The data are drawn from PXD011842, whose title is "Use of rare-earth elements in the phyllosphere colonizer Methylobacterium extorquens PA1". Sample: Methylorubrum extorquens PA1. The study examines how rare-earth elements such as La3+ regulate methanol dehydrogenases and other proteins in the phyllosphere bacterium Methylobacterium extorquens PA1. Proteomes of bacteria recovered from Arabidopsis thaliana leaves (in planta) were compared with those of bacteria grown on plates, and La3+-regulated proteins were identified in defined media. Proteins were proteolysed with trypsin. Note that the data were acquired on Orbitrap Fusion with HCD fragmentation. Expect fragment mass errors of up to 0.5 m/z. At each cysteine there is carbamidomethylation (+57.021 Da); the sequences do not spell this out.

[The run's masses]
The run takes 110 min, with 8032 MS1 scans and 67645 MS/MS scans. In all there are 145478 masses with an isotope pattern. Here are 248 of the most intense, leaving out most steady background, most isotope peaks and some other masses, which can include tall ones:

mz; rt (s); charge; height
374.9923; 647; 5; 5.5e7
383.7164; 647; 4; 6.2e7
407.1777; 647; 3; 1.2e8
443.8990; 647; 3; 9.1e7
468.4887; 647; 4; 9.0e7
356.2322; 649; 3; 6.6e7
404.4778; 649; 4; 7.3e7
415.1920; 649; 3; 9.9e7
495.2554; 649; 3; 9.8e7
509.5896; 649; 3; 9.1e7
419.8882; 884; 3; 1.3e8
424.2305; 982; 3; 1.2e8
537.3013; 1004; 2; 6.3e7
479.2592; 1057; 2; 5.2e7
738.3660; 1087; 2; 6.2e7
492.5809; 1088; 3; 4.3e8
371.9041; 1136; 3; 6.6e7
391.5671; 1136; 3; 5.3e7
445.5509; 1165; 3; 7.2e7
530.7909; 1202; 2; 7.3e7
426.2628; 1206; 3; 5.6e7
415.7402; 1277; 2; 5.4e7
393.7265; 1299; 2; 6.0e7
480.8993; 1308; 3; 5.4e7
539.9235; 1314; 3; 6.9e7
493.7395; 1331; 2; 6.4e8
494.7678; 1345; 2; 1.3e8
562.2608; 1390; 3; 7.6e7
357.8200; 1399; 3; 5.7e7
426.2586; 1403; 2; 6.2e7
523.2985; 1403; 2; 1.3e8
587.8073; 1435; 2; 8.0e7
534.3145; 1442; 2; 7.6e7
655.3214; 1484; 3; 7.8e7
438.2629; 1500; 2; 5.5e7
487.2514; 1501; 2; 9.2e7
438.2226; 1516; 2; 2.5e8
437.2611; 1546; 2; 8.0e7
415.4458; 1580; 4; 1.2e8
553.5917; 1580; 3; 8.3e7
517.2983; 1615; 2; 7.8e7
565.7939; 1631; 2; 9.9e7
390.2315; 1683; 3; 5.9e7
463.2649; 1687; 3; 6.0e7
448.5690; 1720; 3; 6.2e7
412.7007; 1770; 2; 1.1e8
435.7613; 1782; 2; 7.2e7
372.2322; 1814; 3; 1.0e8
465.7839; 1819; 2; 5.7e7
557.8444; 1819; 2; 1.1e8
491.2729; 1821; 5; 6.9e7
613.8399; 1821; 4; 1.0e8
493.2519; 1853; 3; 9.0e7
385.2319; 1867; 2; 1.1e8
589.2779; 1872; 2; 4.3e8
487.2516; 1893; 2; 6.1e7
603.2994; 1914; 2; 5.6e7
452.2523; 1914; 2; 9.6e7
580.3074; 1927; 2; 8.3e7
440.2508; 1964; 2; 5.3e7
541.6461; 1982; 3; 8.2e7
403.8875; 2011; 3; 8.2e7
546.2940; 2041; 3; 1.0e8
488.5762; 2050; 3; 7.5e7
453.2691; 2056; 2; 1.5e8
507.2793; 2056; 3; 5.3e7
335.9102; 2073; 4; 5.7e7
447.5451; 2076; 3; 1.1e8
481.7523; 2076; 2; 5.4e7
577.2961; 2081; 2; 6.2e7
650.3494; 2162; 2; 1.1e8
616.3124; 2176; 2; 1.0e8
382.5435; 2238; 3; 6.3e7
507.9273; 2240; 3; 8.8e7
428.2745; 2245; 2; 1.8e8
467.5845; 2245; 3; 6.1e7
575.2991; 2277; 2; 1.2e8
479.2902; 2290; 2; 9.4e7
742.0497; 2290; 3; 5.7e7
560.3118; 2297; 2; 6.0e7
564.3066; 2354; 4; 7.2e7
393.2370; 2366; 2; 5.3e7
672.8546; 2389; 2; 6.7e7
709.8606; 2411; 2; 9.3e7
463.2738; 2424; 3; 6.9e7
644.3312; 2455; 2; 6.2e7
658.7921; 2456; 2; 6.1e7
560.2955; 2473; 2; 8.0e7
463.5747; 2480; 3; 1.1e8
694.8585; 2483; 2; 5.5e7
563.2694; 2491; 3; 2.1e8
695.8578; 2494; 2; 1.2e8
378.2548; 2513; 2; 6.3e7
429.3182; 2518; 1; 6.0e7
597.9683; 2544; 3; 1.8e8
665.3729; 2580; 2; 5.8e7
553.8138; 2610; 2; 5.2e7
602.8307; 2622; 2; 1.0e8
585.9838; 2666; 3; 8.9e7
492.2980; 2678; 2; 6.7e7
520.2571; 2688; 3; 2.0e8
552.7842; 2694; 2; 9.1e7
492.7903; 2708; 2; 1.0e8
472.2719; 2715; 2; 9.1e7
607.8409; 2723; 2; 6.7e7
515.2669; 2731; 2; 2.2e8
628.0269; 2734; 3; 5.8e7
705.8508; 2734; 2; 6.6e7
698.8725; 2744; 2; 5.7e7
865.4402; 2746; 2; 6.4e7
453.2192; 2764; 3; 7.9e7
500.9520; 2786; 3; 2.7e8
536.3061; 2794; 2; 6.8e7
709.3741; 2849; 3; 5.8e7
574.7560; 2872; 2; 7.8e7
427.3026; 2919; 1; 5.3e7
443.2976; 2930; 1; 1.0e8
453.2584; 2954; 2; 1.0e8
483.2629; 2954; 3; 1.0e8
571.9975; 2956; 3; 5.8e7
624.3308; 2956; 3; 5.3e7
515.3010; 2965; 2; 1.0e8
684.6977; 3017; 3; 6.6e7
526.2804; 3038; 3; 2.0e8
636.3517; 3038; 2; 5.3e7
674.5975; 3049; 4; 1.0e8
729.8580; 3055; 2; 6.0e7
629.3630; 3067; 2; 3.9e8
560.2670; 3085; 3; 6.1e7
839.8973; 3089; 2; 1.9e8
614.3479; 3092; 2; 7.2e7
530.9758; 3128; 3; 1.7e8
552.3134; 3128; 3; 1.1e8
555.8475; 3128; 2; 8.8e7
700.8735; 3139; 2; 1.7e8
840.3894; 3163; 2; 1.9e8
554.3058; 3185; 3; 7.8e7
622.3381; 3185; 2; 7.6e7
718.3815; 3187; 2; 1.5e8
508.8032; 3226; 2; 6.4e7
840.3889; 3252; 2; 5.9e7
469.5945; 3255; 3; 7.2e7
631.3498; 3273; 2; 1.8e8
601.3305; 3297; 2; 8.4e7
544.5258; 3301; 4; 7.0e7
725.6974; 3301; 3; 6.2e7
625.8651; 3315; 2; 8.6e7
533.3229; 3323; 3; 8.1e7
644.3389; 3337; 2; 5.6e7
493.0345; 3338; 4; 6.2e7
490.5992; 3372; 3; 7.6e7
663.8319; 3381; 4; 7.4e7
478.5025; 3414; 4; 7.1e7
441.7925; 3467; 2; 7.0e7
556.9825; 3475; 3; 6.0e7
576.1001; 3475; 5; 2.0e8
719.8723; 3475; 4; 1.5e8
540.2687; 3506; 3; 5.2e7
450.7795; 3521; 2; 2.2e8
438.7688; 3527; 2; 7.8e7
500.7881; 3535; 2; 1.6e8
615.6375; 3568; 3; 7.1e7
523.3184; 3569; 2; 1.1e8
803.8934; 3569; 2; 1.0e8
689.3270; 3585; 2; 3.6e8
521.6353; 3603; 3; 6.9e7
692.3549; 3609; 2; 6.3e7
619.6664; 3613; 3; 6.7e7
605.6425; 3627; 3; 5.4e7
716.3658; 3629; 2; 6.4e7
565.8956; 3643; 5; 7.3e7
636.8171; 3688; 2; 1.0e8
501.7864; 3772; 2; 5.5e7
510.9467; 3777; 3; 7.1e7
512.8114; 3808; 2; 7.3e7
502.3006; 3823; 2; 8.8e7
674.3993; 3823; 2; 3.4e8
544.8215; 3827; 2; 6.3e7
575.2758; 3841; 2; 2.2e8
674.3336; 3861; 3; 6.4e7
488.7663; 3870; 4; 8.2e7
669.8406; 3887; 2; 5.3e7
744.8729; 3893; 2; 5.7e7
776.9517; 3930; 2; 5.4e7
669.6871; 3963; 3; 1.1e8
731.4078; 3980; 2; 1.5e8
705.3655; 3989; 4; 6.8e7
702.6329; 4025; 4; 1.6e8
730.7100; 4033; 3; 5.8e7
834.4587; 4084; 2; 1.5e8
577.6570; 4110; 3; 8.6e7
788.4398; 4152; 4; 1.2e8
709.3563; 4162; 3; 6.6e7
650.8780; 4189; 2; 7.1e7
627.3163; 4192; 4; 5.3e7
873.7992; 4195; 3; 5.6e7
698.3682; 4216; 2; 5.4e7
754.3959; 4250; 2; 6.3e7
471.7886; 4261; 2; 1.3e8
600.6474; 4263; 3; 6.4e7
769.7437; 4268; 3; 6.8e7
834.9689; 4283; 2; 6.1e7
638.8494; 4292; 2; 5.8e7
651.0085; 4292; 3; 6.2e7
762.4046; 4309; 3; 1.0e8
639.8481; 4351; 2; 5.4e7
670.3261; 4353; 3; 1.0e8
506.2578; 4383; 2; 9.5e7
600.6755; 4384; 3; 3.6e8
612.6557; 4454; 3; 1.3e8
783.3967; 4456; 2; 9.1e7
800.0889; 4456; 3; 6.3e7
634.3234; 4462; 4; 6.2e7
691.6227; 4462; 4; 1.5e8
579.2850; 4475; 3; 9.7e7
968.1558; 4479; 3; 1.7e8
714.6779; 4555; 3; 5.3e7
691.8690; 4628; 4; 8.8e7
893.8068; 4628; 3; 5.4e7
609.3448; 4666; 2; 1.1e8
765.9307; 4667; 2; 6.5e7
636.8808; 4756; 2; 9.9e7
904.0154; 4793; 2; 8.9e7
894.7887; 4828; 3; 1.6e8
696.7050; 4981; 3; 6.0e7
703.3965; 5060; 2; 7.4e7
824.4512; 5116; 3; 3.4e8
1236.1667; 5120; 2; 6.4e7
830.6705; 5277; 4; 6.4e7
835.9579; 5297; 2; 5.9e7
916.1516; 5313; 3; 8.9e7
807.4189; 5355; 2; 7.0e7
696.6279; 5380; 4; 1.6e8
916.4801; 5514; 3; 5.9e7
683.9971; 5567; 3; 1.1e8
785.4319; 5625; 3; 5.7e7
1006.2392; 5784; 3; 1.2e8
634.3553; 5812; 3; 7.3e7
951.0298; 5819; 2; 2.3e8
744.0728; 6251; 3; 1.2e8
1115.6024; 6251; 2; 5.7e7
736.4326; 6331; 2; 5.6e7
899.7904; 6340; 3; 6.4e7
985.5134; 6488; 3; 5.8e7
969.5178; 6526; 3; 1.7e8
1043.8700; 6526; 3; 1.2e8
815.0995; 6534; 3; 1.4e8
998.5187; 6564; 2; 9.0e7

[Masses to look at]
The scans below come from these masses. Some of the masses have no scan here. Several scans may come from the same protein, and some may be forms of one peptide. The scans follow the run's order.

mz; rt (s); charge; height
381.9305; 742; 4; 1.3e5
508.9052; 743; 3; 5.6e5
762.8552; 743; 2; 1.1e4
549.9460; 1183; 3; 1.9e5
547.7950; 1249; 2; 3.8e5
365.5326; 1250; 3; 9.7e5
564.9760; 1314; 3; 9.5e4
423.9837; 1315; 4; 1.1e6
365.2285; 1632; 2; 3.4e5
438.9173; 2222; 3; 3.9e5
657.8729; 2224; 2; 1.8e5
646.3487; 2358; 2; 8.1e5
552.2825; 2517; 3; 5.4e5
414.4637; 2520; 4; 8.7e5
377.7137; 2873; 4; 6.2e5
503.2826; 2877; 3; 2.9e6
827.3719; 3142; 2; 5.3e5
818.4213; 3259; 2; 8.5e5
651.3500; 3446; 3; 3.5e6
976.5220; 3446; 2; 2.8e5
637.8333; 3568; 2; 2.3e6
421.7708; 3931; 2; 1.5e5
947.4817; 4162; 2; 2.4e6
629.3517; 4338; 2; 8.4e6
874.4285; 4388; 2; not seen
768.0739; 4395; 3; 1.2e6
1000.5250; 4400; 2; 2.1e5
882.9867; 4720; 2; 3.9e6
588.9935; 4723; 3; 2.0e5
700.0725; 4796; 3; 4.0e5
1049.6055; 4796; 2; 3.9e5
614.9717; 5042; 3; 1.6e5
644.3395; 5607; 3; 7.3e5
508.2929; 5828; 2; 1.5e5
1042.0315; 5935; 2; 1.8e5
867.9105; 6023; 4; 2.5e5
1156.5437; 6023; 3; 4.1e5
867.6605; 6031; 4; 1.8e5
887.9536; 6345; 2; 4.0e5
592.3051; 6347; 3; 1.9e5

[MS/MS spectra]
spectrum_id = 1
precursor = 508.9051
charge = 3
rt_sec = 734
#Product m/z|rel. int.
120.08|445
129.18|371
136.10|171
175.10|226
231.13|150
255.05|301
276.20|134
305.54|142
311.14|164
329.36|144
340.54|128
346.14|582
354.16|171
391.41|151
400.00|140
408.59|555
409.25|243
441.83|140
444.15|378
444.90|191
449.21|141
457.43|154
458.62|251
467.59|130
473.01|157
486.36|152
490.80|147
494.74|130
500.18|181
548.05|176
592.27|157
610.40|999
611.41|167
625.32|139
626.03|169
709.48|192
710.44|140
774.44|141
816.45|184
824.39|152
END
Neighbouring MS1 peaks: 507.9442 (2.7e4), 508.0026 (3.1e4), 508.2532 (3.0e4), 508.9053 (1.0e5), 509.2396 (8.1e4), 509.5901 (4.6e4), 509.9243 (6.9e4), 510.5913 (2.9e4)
Peptide: FKHQCDVTYGNR - 99%
Marked peaks: 175.10 = y1+ | 346.14 = y3+ | 255.05 = y4++ | 610.40 = y5+ | 709.48 = y6+ | 824.39 = y7+ | 625.32 = y10++ | 276.20 = b2+ | 816.45 = b6+ | 408.59 = b6++ | 458.62 = b7++ | 592.27 = y5-H2O+ | 449.21 = b7-H2O++ | 120.08 = Imm-F | 136.10 = Imm-Y | 611.41 = y5+ isotope

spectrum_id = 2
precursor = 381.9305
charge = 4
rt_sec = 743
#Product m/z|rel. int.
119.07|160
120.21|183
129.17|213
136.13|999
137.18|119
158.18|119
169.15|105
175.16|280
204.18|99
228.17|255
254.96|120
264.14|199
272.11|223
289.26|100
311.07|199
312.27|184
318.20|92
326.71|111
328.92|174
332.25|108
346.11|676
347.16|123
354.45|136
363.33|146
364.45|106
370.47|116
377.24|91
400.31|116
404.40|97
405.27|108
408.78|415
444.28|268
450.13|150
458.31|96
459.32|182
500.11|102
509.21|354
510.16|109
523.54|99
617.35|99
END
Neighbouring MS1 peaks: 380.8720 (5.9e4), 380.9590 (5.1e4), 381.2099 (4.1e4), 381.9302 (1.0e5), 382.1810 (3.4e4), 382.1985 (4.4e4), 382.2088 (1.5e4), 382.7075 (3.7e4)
The same neutral mass as scan 1, at another charge and at about the same time. Recurring here: scan 1's b6++, b7++, y1+ and y3+.
Peptide: FKHQCDVTYGNR - 99%
Marked peaks: 175.16 = y1+ | 289.26 = y2+ | 346.11 = y3+ | 509.21 = y4+ | 408.78 = b6++ | 458.31 = b7++ | 272.11 = y2-NH3+ | 136.13 = Imm-Y | 510.16 = y4+ isotope

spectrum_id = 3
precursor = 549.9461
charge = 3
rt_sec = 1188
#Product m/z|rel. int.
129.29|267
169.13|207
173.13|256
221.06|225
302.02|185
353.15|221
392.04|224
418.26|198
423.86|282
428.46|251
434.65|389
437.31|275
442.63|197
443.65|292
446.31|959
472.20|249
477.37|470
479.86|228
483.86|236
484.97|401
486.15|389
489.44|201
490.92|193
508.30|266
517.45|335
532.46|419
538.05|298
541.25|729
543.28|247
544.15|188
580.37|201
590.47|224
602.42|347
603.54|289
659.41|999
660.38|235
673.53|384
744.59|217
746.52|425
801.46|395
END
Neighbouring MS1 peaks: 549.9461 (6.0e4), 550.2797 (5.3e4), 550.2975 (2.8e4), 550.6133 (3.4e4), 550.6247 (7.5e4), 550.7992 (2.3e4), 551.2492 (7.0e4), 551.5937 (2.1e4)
Peptide: MNREAAAGTSGGVATVR - 90%
Marked peaks: 446.31 = y4+ | 602.42 = y6+ | 659.41 = y7+ | 746.52 = y8+ | 673.53 = b6+ | 801.46 = b8+ | 543.28 = b12-H2O++ | 302.02 = y6++ or b5++ | 660.38 = y7+ isotope

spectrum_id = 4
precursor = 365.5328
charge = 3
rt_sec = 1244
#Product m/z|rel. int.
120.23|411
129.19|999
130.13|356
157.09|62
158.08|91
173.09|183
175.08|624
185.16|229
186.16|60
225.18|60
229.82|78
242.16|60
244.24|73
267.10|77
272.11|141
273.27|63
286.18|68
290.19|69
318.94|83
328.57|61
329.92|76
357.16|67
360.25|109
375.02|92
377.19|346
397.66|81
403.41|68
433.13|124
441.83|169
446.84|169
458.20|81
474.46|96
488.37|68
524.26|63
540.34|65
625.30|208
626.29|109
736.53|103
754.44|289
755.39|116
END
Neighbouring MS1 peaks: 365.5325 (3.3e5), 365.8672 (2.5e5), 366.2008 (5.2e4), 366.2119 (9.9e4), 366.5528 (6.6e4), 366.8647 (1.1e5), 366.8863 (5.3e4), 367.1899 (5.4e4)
Peptide: VLKETFSDR - 99%
Marked peaks: 175.08 = y1+ | 290.19 = y2+ | 377.19 = y3+ | 524.26 = y4+ | 625.30 = y5+ | 754.44 = y6+ | 441.83 = y7++ | 286.18 = b5++ | 403.41 = b7++ | 157.09 = y1-H2O+ | 158.08 = y1-NH3+ | 272.11 = y2-H2O+ | 185.16 = a2+ | 120.23 = Imm-F | 626.29 = y5+ isotope | 755.39 = y6+ isotope

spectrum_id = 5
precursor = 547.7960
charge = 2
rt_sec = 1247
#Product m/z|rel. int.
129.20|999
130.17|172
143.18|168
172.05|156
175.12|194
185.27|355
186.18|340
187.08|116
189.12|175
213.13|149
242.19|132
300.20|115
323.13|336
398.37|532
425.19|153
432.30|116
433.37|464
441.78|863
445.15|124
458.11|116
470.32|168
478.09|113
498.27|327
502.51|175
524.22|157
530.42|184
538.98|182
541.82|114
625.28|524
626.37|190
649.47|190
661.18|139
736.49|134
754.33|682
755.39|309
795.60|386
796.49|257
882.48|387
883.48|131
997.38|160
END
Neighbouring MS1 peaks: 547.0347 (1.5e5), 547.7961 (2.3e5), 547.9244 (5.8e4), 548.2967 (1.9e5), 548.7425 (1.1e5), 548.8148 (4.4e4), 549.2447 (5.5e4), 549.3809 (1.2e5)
Same neutral mass as scan 4, at another charge and at about the same time. Shared peaks include that scan's y1+, y4+, y5+, y6+ and y7++.
Peptide: VLKETFSDR - 99%
Marked peaks: 175.12 = y1+ | 524.22 = y4+ | 625.28 = y5+ | 754.33 = y6+ | 882.48 = y7+ | 441.78 = y7++ | 498.27 = y8++ | 213.13 = b2+ | 470.32 = b4+ | 185.27 = a2+ | 538.98 = parent-H2O++ | 626.37 = y5+ isotope | 755.39 = y6+ isotope | 883.48 = y7+ isotope

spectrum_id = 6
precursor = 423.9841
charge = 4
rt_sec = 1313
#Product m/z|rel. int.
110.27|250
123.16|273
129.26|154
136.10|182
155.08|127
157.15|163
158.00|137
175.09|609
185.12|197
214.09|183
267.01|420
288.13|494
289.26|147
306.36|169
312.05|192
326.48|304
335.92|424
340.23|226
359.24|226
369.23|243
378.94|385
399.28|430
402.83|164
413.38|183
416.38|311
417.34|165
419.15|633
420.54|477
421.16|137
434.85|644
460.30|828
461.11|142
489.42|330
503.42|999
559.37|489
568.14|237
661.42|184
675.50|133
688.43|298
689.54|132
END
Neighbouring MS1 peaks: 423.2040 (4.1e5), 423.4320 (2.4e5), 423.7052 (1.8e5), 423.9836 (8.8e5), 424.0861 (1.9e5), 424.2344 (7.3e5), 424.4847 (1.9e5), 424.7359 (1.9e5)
Peptide: GRGKPDGSLHEVTALR - 99%
Marked peaks: 175.09 = y1+ | 288.13 = y2+ | 359.24 = y3+ | 460.30 = y4+ | 559.37 = y5+ | 688.43 = y6+ | 413.38 = y7++ | 214.09 = b2+ | 136.10 = b3++ | 399.28 = b4+ | 306.36 = b6++ | 434.85 = b9++ | 503.42 = b10++ | 335.92 = b10+++ | 568.14 = b11++ | 157.15 = y1-H2O+ | 369.23 = b8-H2O++ | 461.11 = y4+ isotope | 689.54 = y6+ isotope

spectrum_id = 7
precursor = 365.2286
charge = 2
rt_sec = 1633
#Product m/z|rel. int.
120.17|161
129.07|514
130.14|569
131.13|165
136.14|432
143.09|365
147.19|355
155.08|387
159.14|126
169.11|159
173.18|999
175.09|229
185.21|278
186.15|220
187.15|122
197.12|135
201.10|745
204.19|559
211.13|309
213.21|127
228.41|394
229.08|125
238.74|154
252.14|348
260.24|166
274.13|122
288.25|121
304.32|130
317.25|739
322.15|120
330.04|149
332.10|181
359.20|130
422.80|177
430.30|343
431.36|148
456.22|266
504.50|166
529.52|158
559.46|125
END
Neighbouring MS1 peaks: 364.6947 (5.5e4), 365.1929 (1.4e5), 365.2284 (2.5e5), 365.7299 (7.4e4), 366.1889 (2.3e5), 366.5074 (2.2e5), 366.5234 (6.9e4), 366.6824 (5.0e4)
Peptide: AEVILGK - 95%
Marked peaks: 147.19 = y1+ | 204.19 = y2+ | 317.25 = y3+ | 430.30 = y4+ | 529.52 = y5+ | 201.10 = b2+ | 129.07 = y1-H2O+ | 173.18 = a2+

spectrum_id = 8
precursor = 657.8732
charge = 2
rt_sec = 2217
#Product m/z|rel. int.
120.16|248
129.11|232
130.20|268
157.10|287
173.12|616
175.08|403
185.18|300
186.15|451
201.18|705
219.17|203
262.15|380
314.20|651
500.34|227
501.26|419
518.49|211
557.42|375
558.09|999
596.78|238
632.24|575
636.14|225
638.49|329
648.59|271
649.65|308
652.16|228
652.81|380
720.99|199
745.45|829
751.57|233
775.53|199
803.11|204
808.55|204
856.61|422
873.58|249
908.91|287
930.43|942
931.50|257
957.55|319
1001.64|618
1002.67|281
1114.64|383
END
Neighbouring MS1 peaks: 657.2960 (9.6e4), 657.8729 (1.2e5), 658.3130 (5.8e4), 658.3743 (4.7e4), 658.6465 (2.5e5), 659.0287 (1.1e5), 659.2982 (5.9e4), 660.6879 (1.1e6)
Peptide: SILAGKIDEAAAR - 99%
Marked peaks: 175.08 = y1+ | 632.24 = y6+ | 745.45 = y7+ | 873.58 = y8+ | 930.43 = y9+ | 1001.64 = y10+ | 501.26 = y10++ | 1114.64 = y11+ | 558.09 = y11++ | 201.18 = b2+ | 314.20 = b3+ | 157.10 = y1-H2O+ | 500.34 = y5-NH3+ | 173.12 = a2+ | 931.50 = y9+ isotope | 1002.67 = y10+ isotope

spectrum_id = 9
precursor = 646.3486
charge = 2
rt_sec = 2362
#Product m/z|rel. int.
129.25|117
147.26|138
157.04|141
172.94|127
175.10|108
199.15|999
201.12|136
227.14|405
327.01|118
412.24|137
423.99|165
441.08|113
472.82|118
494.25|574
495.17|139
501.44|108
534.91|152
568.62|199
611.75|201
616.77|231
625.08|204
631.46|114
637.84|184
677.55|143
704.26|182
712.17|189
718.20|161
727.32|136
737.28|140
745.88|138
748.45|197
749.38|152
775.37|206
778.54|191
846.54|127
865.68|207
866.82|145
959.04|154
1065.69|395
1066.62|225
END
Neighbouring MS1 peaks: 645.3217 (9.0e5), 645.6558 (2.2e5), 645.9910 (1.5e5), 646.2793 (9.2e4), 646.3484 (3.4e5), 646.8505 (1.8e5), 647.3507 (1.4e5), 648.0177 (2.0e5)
Peptide: IIAEQSGVPSYK - 90%
Marked peaks: 147.26 = y1+ | 494.25 = y4+ | 737.28 = y7+ | 865.68 = y8+ | 1065.69 = y10+ | 227.14 = b2+ | 199.15 = a2+ | 495.17 = y4+ isotope | 866.82 = y8+ isotope | 1066.62 = y10+ isotope

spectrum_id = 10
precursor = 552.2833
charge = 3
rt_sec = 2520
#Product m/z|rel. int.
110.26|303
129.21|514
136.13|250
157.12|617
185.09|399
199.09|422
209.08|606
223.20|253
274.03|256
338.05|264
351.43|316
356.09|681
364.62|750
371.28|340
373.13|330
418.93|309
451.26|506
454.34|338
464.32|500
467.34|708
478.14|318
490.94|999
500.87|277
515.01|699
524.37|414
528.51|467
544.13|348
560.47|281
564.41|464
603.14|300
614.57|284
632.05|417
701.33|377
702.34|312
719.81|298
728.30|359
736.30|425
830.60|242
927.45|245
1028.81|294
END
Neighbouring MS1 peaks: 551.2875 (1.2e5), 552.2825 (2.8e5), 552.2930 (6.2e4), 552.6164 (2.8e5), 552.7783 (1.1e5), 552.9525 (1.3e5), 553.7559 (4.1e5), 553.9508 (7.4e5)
Peptide: AIAHAYTPEHLFER - 99%
Marked peaks: 451.26 = y3+ | 564.41 = y4+ | 701.33 = y5+ | 351.43 = y5++ | 830.60 = y6+ | 927.45 = y7+ | 1028.81 = y8+ | 515.01 = y8++ | 632.05 = y10++ | 467.34 = y11+++ | 736.30 = y12++ | 490.94 = y12+++ | 185.09 = b2+ | 728.30 = b7+ | 478.14 = b9++ | 603.14 = b11++ | 157.12 = a2+ or y1-H2O+ | 364.62 = b7++ or b10+++ | 464.32 = b5+ or y7++ | 110.26 = Imm-H | 136.13 = Imm-Y

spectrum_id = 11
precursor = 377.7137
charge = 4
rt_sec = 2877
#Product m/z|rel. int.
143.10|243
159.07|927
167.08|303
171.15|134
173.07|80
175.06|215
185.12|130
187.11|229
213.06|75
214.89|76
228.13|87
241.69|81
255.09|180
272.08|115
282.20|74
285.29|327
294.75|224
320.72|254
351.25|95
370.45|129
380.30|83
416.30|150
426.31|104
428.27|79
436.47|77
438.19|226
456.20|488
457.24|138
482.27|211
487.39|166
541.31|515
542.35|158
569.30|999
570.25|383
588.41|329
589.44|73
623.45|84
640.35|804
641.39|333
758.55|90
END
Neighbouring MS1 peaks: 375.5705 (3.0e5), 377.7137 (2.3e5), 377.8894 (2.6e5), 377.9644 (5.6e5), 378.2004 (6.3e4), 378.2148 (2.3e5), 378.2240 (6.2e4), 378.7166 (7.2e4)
Peptide: DRPSILSVASGHLR - 99%
Marked peaks: 175.06 = y1+ | 213.06 = y3++ | 482.27 = y4+ | 640.35 = y6+ | 320.72 = y6++ | 370.45 = y7++ | 272.08 = b2+ | 185.12 = b3++ | 456.20 = b4+ | 255.09 = b2-NH3+ | 438.19 = b4-H2O+ | 428.27 = a4+ | 541.31 = a5+ | 285.29 = b5++ or y5++ | 569.30 = y5+ or b5+ | 457.24 = b4+ isotope | 641.39 = y6+ isotope

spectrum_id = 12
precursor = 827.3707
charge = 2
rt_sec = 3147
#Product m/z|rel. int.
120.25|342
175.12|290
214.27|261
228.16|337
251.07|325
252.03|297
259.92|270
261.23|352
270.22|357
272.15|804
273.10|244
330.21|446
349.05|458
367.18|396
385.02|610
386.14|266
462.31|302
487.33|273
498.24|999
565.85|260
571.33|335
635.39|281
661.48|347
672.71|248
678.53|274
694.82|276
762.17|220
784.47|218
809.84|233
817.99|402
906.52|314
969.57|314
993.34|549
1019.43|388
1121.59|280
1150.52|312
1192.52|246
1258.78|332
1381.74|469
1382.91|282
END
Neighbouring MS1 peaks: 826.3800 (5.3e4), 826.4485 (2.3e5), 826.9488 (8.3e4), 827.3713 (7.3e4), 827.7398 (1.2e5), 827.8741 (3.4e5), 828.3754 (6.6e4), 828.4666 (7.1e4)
Peptide: FSNLAQSDRMPEQM - 99%
Marked peaks: 635.39 = y5+ | 906.52 = y7+ | 993.34 = y8+ | 1121.59 = y9+ | 1192.52 = y10+ | 349.05 = b3+ | 462.31 = b4+ | 661.48 = b6+ | 1019.43 = b9+ | 1150.52 = b10+ | 259.92 = y2-H2O+ | 487.33 = y4-NH3+ | 817.99 = parent-H2O++

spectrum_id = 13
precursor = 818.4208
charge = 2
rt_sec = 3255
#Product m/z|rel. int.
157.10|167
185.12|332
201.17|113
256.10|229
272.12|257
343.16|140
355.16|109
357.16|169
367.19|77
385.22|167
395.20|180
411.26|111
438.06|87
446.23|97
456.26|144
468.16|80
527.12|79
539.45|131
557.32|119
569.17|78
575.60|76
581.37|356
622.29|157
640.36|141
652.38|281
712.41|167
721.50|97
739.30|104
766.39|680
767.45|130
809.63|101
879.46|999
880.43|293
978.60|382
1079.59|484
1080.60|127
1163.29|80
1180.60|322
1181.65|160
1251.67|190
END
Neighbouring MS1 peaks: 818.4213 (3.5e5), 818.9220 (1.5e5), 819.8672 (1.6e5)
Peptide: LAAEATTVINAGEYGR - 99%
Marked peaks: 395.20 = y3+ | 581.37 = y5+ | 652.38 = y6+ | 766.39 = y7+ | 879.46 = y8+ | 978.60 = y9+ | 1079.59 = y10+ | 1180.60 = y11+ | 1251.67 = y12+ | 185.12 = b2+ | 256.10 = b3+ | 385.22 = b4+ | 456.26 = b5+ | 557.32 = b6+ | 367.19 = b4-H2O+ | 539.45 = b6-H2O+ | 640.36 = b7-H2O+ | 357.16 = a4+ | 157.10 = y1-H2O+ or a2+ | 809.63 = parent-H2O++ | 767.45 = y7+ isotope | 880.43 = y8+ isotope | 1080.60 = y10+ isotope | 1181.65 = y11+ isotope

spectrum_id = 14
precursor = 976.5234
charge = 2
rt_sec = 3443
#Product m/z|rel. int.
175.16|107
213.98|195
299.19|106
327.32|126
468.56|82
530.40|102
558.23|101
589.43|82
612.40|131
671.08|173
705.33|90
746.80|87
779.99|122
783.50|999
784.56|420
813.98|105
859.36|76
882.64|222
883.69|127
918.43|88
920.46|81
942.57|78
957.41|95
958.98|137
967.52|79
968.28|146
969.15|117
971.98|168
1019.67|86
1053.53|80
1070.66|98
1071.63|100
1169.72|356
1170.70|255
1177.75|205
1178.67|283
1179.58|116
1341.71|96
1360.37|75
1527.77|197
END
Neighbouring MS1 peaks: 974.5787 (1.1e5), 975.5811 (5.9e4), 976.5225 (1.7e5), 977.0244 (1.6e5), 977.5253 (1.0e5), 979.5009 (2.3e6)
Peptide: AAALVADYGTHVPGVQINR - 99%
Marked peaks: 175.16 = y1+ | 530.40 = y4+ | 783.50 = y7+ | 882.64 = y8+ | 1019.67 = y9+ | 1177.75 = y11+ | 589.43 = y11++ | 671.08 = y12++ | 327.32 = b4+ | 612.40 = b7+ | 1070.66 = b11+ | 1169.72 = b12+ | 1053.53 = b11-NH3+ | 967.52 = parent-H2O++ | 784.56 = y7+ isotope | 883.69 = y8+ isotope | 1170.70 = b12+ isotope

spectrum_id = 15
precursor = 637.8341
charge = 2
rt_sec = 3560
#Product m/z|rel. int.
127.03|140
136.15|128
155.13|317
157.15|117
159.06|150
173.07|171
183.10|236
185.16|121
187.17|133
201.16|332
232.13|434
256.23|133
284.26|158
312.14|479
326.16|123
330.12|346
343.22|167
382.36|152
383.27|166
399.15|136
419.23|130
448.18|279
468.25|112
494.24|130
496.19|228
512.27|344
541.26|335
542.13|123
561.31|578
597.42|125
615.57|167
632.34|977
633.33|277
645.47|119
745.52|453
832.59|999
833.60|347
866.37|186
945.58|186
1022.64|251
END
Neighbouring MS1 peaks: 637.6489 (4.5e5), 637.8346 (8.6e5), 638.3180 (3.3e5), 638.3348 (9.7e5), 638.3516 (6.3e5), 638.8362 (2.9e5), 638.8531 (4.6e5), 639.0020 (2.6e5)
Peptide: EAELSIALTDGR - 99%
Marked peaks: 232.13 = y2+ | 448.18 = y4+ | 561.31 = y5+ | 632.34 = y6+ | 745.52 = y7+ | 832.59 = y8+ | 945.58 = y9+ | 201.16 = b2+ | 330.12 = b3+ | 157.15 = y1-H2O+ | 183.10 = b2-H2O+ | 312.14 = b3-H2O+ | 512.27 = b5-H2O+ | 173.07 = a2+ | 633.33 = y6+ isotope | 833.60 = y8+ isotope

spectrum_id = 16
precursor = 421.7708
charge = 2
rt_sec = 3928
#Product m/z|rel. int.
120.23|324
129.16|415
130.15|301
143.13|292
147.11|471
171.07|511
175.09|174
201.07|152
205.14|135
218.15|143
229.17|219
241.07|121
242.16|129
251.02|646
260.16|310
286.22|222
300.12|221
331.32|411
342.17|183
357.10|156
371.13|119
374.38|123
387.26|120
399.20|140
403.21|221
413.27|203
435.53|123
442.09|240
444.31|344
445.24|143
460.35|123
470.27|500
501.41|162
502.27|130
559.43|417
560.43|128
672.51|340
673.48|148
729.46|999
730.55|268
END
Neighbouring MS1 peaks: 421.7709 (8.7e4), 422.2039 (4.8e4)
Peptide: LGLDLALK - 99%
Marked peaks: 147.11 = y1+ | 260.16 = y2+ | 331.32 = y3+ | 444.31 = y4+ | 559.43 = y5+ | 672.51 = y6+ | 729.46 = y7+ | 171.07 = b2+ | 399.20 = b4+ | 129.16 = y1-H2O+ | 242.16 = y2-H2O+ | 143.13 = a2+ | 445.24 = y4+ isotope | 560.43 = y5+ isotope | 673.48 = y6+ isotope | 730.55 = y7+ isotope

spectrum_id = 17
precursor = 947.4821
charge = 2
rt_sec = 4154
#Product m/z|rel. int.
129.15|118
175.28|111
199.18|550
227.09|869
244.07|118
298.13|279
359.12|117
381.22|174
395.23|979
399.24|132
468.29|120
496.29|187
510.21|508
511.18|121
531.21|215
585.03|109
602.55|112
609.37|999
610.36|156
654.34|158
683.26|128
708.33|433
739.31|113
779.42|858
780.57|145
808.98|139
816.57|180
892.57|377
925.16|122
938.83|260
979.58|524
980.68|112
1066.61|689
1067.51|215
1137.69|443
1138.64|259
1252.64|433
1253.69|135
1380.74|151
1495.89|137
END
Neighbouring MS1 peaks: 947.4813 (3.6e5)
Peptide: LLATDQDASSLAVVDGYR - 99%
Marked peaks: 175.28 = y1+ | 395.23 = y3+ | 510.21 = y4+ | 609.37 = y5+ | 708.33 = y6+ | 779.42 = y7+ | 892.57 = y8+ | 979.58 = y9+ | 1066.61 = y10+ | 1137.69 = y11+ | 1252.64 = y12+ | 1380.74 = y13+ | 1495.89 = y14+ | 227.09 = b2+ | 298.13 = b3+ | 399.24 = b4+ | 381.22 = b4-H2O+ | 496.29 = b5-H2O+ | 739.31 = b7-H2O+ | 199.18 = a2+ | 938.83 = parent-H2O++ | 511.18 = y4+ isotope | 610.36 = y5+ isotope | 780.57 = y7+ isotope | 980.68 = y9+ isotope | 1067.51 = y10+ isotope | 1138.64 = y11+ isotope | 1253.69 = y12+ isotope

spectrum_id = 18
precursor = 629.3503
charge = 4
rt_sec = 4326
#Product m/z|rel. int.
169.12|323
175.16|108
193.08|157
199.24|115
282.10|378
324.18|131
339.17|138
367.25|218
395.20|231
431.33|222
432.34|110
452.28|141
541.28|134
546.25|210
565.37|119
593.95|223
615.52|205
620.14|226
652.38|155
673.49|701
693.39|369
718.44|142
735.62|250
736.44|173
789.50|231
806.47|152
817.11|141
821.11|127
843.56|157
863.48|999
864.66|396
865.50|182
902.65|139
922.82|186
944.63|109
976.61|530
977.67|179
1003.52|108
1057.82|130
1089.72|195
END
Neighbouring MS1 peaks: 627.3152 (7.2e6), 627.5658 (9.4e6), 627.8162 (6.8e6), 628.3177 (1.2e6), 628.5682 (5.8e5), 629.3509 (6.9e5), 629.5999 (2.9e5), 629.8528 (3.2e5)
Peptide: IRAFANIGSDPALMLTGPVDVTKK - 90%
Marked peaks: 944.63 = y9+ | 1057.82 = y10+ | 735.62 = y14++ | 673.49 = b6+ | 324.18 = b3-NH3+ | 541.28 = b5-H2O+ | 902.65 = a9+ | 843.56 = y8+ or b8+

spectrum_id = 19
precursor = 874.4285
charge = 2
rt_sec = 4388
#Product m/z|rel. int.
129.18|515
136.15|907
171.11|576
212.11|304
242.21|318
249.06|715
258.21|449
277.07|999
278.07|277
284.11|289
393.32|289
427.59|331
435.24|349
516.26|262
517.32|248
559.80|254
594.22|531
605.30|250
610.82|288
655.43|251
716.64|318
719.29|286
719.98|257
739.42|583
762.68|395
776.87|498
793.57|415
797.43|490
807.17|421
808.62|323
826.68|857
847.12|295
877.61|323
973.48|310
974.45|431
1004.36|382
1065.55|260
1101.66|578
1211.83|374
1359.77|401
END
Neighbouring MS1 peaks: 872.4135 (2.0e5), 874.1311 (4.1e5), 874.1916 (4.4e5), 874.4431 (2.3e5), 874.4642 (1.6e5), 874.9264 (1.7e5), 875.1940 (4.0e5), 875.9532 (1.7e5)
Peptide: YLIGSLQFSSGCPYR - 90%
Marked peaks: 435.24 = y3+ | 739.42 = y6+ | 826.68 = y7+ | 973.48 = y8+ | 1101.66 = y9+ | 277.07 = b2+ | 516.26 = b5-H2O+ | 249.06 = a2+

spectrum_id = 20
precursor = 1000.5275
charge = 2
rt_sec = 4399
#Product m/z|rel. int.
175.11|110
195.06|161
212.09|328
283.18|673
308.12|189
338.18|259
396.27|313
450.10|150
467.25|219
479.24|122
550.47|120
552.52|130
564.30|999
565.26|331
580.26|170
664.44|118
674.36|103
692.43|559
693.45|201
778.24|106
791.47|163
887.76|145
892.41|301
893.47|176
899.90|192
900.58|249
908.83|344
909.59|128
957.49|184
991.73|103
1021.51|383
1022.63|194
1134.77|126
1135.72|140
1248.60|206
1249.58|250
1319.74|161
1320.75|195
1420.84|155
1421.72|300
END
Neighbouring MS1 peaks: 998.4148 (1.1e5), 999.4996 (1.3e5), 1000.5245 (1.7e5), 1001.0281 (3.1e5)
Peptide: ALPNALTANLETVQPEYR - 99%
Marked peaks: 175.11 = y1+ | 338.18 = y2+ | 564.30 = y4+ | 692.43 = y5+ | 791.47 = y6+ | 892.41 = y7+ | 1021.51 = y8+ | 1134.77 = y9+ | 1248.60 = y10+ | 1319.74 = y11+ | 1420.84 = y12+ | 908.83 = y16++ | 396.27 = b4+ | 580.26 = b6+ | 674.36 = y5-H2O+ | 664.44 = b7-NH3+ | 450.10 = b5-NH3+ or y3-NH3+ | 467.25 = y3+ or b5+ | 991.73 = parent-H2O++ | 565.26 = y4+ isotope | 693.45 = y5+ isotope | 893.47 = y7+ isotope | 1022.63 = y8+ isotope

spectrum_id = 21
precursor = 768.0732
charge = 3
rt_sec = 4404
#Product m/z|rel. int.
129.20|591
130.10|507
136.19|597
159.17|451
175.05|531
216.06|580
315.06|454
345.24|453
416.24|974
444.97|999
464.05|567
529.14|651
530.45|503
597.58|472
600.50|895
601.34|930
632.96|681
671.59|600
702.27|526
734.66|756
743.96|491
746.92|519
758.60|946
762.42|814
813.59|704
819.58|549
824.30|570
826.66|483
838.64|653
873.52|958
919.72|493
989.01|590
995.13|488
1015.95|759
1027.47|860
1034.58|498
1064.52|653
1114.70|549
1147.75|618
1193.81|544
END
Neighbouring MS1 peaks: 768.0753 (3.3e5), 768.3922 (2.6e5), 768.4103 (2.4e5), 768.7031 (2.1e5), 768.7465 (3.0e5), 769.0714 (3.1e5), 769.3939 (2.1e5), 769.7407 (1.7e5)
Peptide: SGAVSGAAVTGSSGVGAIDSAALAAVR - 99%
Marked peaks: 175.05 = y1+ | 345.24 = y3+ | 416.24 = y4+ | 529.14 = y5+ | 600.50 = y6+ | 671.59 = y7+ | 758.60 = y8+ | 873.52 = y9+ | 1114.70 = y12+ | 216.06 = b3+ | 315.06 = b4+ | 530.45 = b7+ | 601.34 = b8+ | 1064.52 = b26++ | 762.42 = parent-H2O+++

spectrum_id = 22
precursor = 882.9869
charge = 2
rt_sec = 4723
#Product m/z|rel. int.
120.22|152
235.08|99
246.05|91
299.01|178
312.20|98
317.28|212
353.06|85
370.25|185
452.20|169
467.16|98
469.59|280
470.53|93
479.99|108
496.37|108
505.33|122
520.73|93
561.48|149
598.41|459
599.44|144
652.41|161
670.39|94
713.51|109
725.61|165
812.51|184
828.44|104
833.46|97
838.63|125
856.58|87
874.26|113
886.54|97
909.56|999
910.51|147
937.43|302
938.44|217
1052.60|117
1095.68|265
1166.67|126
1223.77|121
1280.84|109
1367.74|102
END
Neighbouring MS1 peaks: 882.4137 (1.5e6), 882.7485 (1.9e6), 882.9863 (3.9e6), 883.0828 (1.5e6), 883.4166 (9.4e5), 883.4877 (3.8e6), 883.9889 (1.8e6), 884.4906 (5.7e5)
Peptide: VGLGASGGAWPVDPAIAVK - 99%
Marked peaks: 317.28 = y3+ | 598.41 = y6+ | 713.51 = y7+ | 812.51 = y8+ | 909.56 = y9+ | 1095.68 = y10+ | 1166.67 = y11+ | 1223.77 = y12+ | 1280.84 = y13+ | 1367.74 = y14+ | 833.46 = y18++ | 670.39 = b9+ | 856.58 = b10+ | 1052.60 = b12+ | 652.41 = b9-H2O+ | 370.25 = a5+ | 874.26 = parent-H2O++ | 910.51 = y9+ isotope

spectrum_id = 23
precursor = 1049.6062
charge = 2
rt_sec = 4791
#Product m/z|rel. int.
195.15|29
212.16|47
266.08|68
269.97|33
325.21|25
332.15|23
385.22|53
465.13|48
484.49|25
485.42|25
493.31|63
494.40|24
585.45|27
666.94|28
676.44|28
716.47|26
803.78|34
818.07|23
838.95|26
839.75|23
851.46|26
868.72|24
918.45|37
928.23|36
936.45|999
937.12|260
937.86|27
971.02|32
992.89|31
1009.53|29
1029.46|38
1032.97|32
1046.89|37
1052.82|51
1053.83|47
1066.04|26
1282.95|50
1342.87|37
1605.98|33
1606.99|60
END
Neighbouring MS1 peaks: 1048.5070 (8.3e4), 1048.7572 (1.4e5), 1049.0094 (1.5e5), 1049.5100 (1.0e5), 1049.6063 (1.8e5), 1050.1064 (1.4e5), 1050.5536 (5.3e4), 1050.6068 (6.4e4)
Peptide: GGLPPAPAGVTQPSLAVTVPLR - 99%
Marked peaks: 385.22 = y3+ | 484.49 = y4+ | 585.45 = y5+ | 868.72 = y8+ | 1052.82 = y10+ | 1605.98 = y16+ | 803.78 = y16++ | 838.95 = y17++ | 936.45 = y19++ | 992.89 = y20++ | 325.21 = b4+ | 493.31 = b6+ | 918.45 = b11+ | 851.46 = y8-NH3+ | 1029.46 = b12-NH3+ | 494.40 = b6+ isotope

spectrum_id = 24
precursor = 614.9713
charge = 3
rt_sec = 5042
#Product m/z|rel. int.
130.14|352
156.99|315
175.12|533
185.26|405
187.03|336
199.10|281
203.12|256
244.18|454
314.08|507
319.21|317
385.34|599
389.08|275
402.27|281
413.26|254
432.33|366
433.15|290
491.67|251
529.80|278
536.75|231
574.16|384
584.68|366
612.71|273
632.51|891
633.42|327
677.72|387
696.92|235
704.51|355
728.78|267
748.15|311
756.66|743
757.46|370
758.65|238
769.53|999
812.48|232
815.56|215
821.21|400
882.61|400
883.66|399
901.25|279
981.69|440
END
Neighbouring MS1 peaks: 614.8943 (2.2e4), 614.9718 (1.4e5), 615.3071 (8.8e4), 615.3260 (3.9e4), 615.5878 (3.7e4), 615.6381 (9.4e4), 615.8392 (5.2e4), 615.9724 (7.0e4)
Peptide: DSEGTEGWVLHSLLSGR - 99%
Marked peaks: 319.21 = y3+ | 432.33 = y4+ | 632.51 = y6+ | 769.53 = y7+ | 385.34 = y7++ | 882.61 = y8+ | 981.69 = y9+ | 491.67 = y9++ | 584.68 = y10++ | 612.71 = y11++ | 677.72 = y12++ | 756.66 = y14++ | 821.21 = y15++ | 203.12 = b2+ | 389.08 = b4+ | 175.12 = y1+ or a2+ | 633.42 = y6+ isotope

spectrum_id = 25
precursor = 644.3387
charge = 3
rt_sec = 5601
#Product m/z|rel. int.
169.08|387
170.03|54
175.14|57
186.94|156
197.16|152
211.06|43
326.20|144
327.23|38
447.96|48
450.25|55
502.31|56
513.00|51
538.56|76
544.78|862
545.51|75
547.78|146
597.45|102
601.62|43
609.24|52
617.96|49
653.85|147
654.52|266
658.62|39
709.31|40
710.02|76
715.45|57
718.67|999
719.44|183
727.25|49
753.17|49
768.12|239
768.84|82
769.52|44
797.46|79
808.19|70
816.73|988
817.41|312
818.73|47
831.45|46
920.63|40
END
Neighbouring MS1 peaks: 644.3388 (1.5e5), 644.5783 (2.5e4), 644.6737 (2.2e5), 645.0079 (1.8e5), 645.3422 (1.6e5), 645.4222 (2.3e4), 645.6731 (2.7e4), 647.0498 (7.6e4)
Peptide: EGLPVEIVAEFETWRR - 99%
Marked peaks: 175.14 = y1+ | 447.96 = y6++ | 547.78 = y8++ | 597.45 = y9++ | 653.85 = y10++ | 718.67 = y11++ | 768.12 = y12++ | 816.73 = y13++ | 544.78 = y13+++ | 186.94 = b2+ | 169.08 = b2-H2O+

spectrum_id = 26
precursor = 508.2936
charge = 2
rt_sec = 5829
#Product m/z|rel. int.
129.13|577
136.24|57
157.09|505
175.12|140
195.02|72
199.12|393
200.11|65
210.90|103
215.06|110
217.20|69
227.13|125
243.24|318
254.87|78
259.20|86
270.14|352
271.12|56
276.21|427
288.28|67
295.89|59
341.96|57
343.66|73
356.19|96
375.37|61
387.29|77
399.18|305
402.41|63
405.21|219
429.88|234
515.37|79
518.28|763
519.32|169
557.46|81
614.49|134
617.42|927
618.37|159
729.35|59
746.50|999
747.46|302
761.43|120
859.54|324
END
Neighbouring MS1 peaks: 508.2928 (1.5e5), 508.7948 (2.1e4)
Peptide: RIETNRAR - 75% / none of these - 25%
Marked peaks: 175.12 = y1+ | 402.41 = y3+ | 617.42 = y5+ | 746.50 = y6+ | 859.54 = y7+ | 270.14 = b2+ | 399.18 = b3+ | 614.49 = b5+ | 157.09 = y1-H2O+ | 729.35 = y6-NH3+ | 129.13 = a1+ | 618.37 = y5+ isotope | 747.46 = y6+ isotope

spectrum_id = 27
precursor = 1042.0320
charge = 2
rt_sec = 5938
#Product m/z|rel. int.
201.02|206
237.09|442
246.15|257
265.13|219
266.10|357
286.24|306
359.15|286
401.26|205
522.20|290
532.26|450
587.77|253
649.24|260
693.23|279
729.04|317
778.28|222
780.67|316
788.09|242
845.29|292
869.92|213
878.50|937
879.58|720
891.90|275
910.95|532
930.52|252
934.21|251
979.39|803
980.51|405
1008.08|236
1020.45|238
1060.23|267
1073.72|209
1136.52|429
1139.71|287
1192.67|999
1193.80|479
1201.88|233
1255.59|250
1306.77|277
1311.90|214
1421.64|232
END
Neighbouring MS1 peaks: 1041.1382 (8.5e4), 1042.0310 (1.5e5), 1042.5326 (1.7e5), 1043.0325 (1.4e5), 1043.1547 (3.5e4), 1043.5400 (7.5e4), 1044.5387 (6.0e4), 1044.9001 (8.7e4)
Peptide: TYLGDIDLGGVTPMQYLAR - 90%
Marked peaks: 246.15 = y2+ | 359.15 = y3+ | 522.20 = y4+ | 878.50 = y7+ | 979.39 = y8+ | 1192.67 = y11+ | 265.13 = b2+ | 778.28 = b7+ | 587.77 = y11-H2O++ | 532.26 = b5-H2O+ | 930.52 = b9-H2O+ | 237.09 = a2+ | 980.51 = y8+ isotope | 1193.80 = y11+ isotope

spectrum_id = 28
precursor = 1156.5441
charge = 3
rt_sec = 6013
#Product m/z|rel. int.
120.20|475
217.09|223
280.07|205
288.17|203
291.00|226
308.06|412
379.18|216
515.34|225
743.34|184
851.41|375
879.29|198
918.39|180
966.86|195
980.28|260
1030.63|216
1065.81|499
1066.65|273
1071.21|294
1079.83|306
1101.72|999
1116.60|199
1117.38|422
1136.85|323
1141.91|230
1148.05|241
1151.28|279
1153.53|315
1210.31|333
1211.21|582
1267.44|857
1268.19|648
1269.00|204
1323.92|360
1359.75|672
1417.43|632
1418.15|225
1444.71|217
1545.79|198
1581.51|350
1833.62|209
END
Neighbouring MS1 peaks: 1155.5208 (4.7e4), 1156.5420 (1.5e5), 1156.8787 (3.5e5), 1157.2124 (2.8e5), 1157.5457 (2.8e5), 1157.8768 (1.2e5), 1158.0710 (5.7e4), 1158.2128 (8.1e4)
Peptide: FCASGLDAINFAAAQVMAGQHDLTVGGGVESMSR - 90%
Marked peaks: 879.29 = y9+ | 1444.71 = y14+ | 1065.81 = y21++ | 1136.85 = y23++ | 1210.31 = y24++ | 308.06 = b2+ | 379.18 = b3+ | 291.00 = b2-NH3+ | 918.39 = b9-NH3+ | 280.07 = a2+ | 1267.44 = b12+ or y25++ | 1323.92 = y26++ or b26++ | 120.20 = Imm-F

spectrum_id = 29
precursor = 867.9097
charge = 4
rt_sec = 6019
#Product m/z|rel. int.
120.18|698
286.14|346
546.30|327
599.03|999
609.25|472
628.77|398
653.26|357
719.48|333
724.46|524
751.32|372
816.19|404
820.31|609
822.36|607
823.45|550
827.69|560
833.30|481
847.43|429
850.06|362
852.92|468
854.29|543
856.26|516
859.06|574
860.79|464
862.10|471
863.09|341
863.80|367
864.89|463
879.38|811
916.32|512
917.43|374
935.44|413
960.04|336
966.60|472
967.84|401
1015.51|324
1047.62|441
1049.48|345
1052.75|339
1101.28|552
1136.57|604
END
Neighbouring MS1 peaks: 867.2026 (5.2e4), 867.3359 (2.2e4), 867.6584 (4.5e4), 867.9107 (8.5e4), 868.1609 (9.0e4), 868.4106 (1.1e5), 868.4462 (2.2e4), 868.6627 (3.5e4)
Peptide: FCASGLDAINFAAAQVMAGQHDLTVGGGVESMSR isolated at M+1 - 90%
Marked peaks: 609.25 = y5+ | 879.38 = y9+ | 916.32 = y18++ | 1101.28 = y22++ | 1136.57 = y23++ | 751.32 = b7+ | 935.44 = b9+ | 1049.48 = b10+ | 822.36 = y8+ or b8+ | 120.18 = Imm-F

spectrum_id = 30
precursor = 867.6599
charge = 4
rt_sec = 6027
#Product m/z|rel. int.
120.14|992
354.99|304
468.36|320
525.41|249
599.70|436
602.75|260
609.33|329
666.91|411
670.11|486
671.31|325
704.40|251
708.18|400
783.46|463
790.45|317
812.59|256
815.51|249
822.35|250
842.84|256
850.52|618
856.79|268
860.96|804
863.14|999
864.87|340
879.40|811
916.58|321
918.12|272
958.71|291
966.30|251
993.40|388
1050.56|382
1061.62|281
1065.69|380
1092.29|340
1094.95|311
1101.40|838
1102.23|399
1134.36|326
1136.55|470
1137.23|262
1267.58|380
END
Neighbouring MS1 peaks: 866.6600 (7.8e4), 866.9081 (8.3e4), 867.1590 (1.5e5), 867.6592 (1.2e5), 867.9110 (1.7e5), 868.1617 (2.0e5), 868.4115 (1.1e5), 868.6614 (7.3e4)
Same neutral mass as scan 28, in a different charge state and at about the same time. Recurring here: that scan's y9+, y21++ and y23++.
Peptide: FCASGLDAINFAAAQVMAGQHDLTVGGGVESMSR - 90%
Marked peaks: 609.33 = y5+ | 708.18 = y6+ | 879.40 = y9+ | 815.51 = y16++ | 916.58 = y18++ | 966.30 = y19++ | 1065.69 = y21++ | 1101.40 = y22++ | 1136.55 = y23++ | 525.41 = b10++ | 1061.62 = y11-H2O+ | 822.35 = y8+ or b8+ | 1267.58 = b12+ or y25++ | 863.14 = parent-H2O++++ | 120.14 = Imm-F

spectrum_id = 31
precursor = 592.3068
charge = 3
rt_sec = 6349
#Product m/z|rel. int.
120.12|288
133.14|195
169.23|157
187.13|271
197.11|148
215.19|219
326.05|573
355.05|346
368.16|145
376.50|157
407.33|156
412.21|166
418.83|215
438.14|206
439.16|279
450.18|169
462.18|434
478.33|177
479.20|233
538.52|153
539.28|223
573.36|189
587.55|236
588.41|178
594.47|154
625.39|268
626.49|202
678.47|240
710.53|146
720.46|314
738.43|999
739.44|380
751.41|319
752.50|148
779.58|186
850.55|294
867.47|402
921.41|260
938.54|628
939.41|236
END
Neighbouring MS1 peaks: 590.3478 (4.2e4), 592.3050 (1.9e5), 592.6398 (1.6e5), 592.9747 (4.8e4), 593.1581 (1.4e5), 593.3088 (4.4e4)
Peptide: EGLPVEIVAEFETWR - 90%
Marked peaks: 462.18 = y3+ | 867.47 = y6+ | 938.54 = y7+ | 187.13 = b2+ | 625.39 = b6+ | 573.36 = y4-H2O+ | 478.33 = b5-H2O+ | 720.46 = b7-H2O+ or y5-H2O+ | 738.43 = y5+ or b7+ | 120.12 = Imm-F | 939.41 = y7+ isotope

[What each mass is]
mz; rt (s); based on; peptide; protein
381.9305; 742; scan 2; FKHQCDVTYGNR; Radical SAM core domain-containing protein (A0A2N9AL29)
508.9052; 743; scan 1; FKHQCDVTYGNR; Radical SAM core domain-containing protein (A0A2N9AL29)
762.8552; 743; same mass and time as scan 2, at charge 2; FKHQCDVTYGNR; Radical SAM core domain-containing protein (A0A2N9AL29)
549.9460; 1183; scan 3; MNREAAAGTSGGVATVR; TonB family protein (A0AAX3WMB3)
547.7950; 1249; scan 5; VLKETFSDR; Methyltransferase type 12 (A0AAX3WAE4)
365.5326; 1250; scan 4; VLKETFSDR; Methyltransferase type 12 (A0AAX3WAE4)
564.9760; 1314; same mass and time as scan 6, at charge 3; GRGKPDGSLHEVTALR; Acetyl-CoA C-acetyltransferase (A0AAX3WCM6)
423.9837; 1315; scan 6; GRGKPDGSLHEVTALR; Acetyl-CoA C-acetyltransferase (A0AAX3WCM6)
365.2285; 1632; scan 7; AEVILGK; dnaB
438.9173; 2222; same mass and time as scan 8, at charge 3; SILAGKIDEAAAR; Methyltransferase type 12 (A0AAX3WAE4)
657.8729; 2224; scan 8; SILAGKIDEAAAR; Methyltransferase type 12 (A0AAX3WAE4)
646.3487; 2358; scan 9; IIAEQSGVPSYK; dnaB
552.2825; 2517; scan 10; AIAHAYTPEHLFER; Radical SAM core domain-containing protein (A0A2N9AL29)
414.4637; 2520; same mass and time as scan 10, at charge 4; AIAHAYTPEHLFER; Radical SAM core domain-containing protein (A0A2N9AL29)
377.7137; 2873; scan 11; DRPSILSVASGHLR; Methyltransferase type 12 (A0AAX3WAE4)
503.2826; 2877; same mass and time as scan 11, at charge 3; DRPSILSVASGHLR; Methyltransferase type 12 (A0AAX3WAE4)
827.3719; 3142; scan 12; FSNLAQSDRMPEQM; dnaB
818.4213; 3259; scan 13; LAAEATTVINAGEYGR; dnaB
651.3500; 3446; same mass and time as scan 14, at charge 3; AAALVADYGTHVPGVQINR; Acetyl-CoA C-acetyltransferase (A0AAX3WCM6)
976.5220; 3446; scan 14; AAALVADYGTHVPGVQINR; Acetyl-CoA C-acetyltransferase (A0AAX3WCM6)
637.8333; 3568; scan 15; EAELSIALTDGR; Methyltransferase type 12 (A0AAX3WAE4)
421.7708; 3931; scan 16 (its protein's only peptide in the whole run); LGLDLALK; hpnK (rests on one peptide)
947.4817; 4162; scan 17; LLATDQDASSLAVVDGYR; Methyltransferase type 12 (A0AAX3WAE4)
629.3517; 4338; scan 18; IRAFANIGSDPALMLTGPVDVTKK; Acetyl-CoA C-acetyltransferase (A0AAX3WCM6)
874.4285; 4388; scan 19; YLIGSLQFSSGCPYR; Radical SAM core domain-containing protein (A0A2N9AL29)
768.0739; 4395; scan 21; SGAVSGAAVTGSSGVGAIDSAALAAVR; TonB family protein (A0AAX3WMB3)
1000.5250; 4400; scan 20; ALPNALTANLETVQPEYR; dnaB
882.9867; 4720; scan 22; VGLGASGGAWPVDPAIAVK; Acetyl-CoA C-acetyltransferase (A0AAX3WCM6)
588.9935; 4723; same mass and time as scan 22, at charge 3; VGLGASGGAWPVDPAIAVK; Acetyl-CoA C-acetyltransferase (A0AAX3WCM6)
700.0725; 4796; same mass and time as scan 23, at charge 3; GGLPPAPAGVTQPSLAVTVPLR; TonB family protein (A0AAX3WMB3)
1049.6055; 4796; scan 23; GGLPPAPAGVTQPSLAVTVPLR; TonB family protein (A0AAX3WMB3)
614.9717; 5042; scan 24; DSEGTEGWVLHSLLSGR; SH3b domain-containing protein (A0A1P8QL16)
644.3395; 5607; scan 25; EGLPVEIVAEFETWRR; SH3b domain-containing protein (A0A1P8QL16)
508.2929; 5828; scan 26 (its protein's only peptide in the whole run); RIETNRAR (uncertain); tssH, if the peptide is right (rests on one peptide)
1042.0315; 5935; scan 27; TYLGDIDLGGVTPMQYLAR; dnaB
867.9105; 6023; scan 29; FCASGLDAINFAAAQVMAGQHDLTVGGGVESMSR isolated at M+1; Acetyl-CoA C-acetyltransferase (A0AAX3WCM6)
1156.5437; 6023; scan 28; FCASGLDAINFAAAQVMAGQHDLTVGGGVESMSR; Acetyl-CoA C-acetyltransferase (A0AAX3WCM6)
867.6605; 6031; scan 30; FCASGLDAINFAAAQVMAGQHDLTVGGGVESMSR; Acetyl-CoA C-acetyltransferase (A0AAX3WCM6)
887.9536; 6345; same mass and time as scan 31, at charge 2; EGLPVEIVAEFETWR; SH3b domain-containing protein (A0A1P8QL16)
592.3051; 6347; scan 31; EGLPVEIVAEFETWR; SH3b domain-containing protein (A0A1P8QL16)

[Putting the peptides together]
- Scans 1, 2, 10 and 19: 3 peptides of Radical SAM core domain-containing protein (TK0001_1463, A0A2N9AL29, Methylorubrum extorquens). These scans cover residues 179-193 and 411-436 of its 547 residues.
- Scans 3, 21 and 23: 3 peptides of TonB family protein (KEC54_09275, A0AAX3WMB3, Methylorubrum extorquens). These scans cover residues 291-307 and 313-361 of its 366 residues.
- Scans 4, 5, 8, 11, 15 and 17: 5 peptides of Methyltransferase type 12 (KEC54_18475, A0AAX3WAE4, Methylorubrum extorquens). These scans cover residues 79-87, 170-182, 184-209 and 213-230 of its 355 residues.
- Scans 6, 14, 18, 22, 28, 29 and 30: 5 peptides of Acetyl-CoA C-acetyltransferase (KEC54_17890, A0AAX3WCM6, Methylorubrum extorquens). These scans cover residues 15-30, 71-142 and 285-308 of its 402 residues.
- Scans 7, 9, 12, 13, 20 and 27: 6 peptides of Replicative DNA helicase (dnaB, A0A1S1NYT4, Methylorubrum extorquens). These scans cover residues 2-19, 83-117, 278-289, 456-462 and 482-495 of its 495 residues.
- Scans 24, 25 and 31: 3 peptides of SH3b domain-containing protein (KEC54_02025, A0A1P8QL16, Methylorubrum extorquens). These scans cover residues 79-94 and 97-113 of its 197 residues.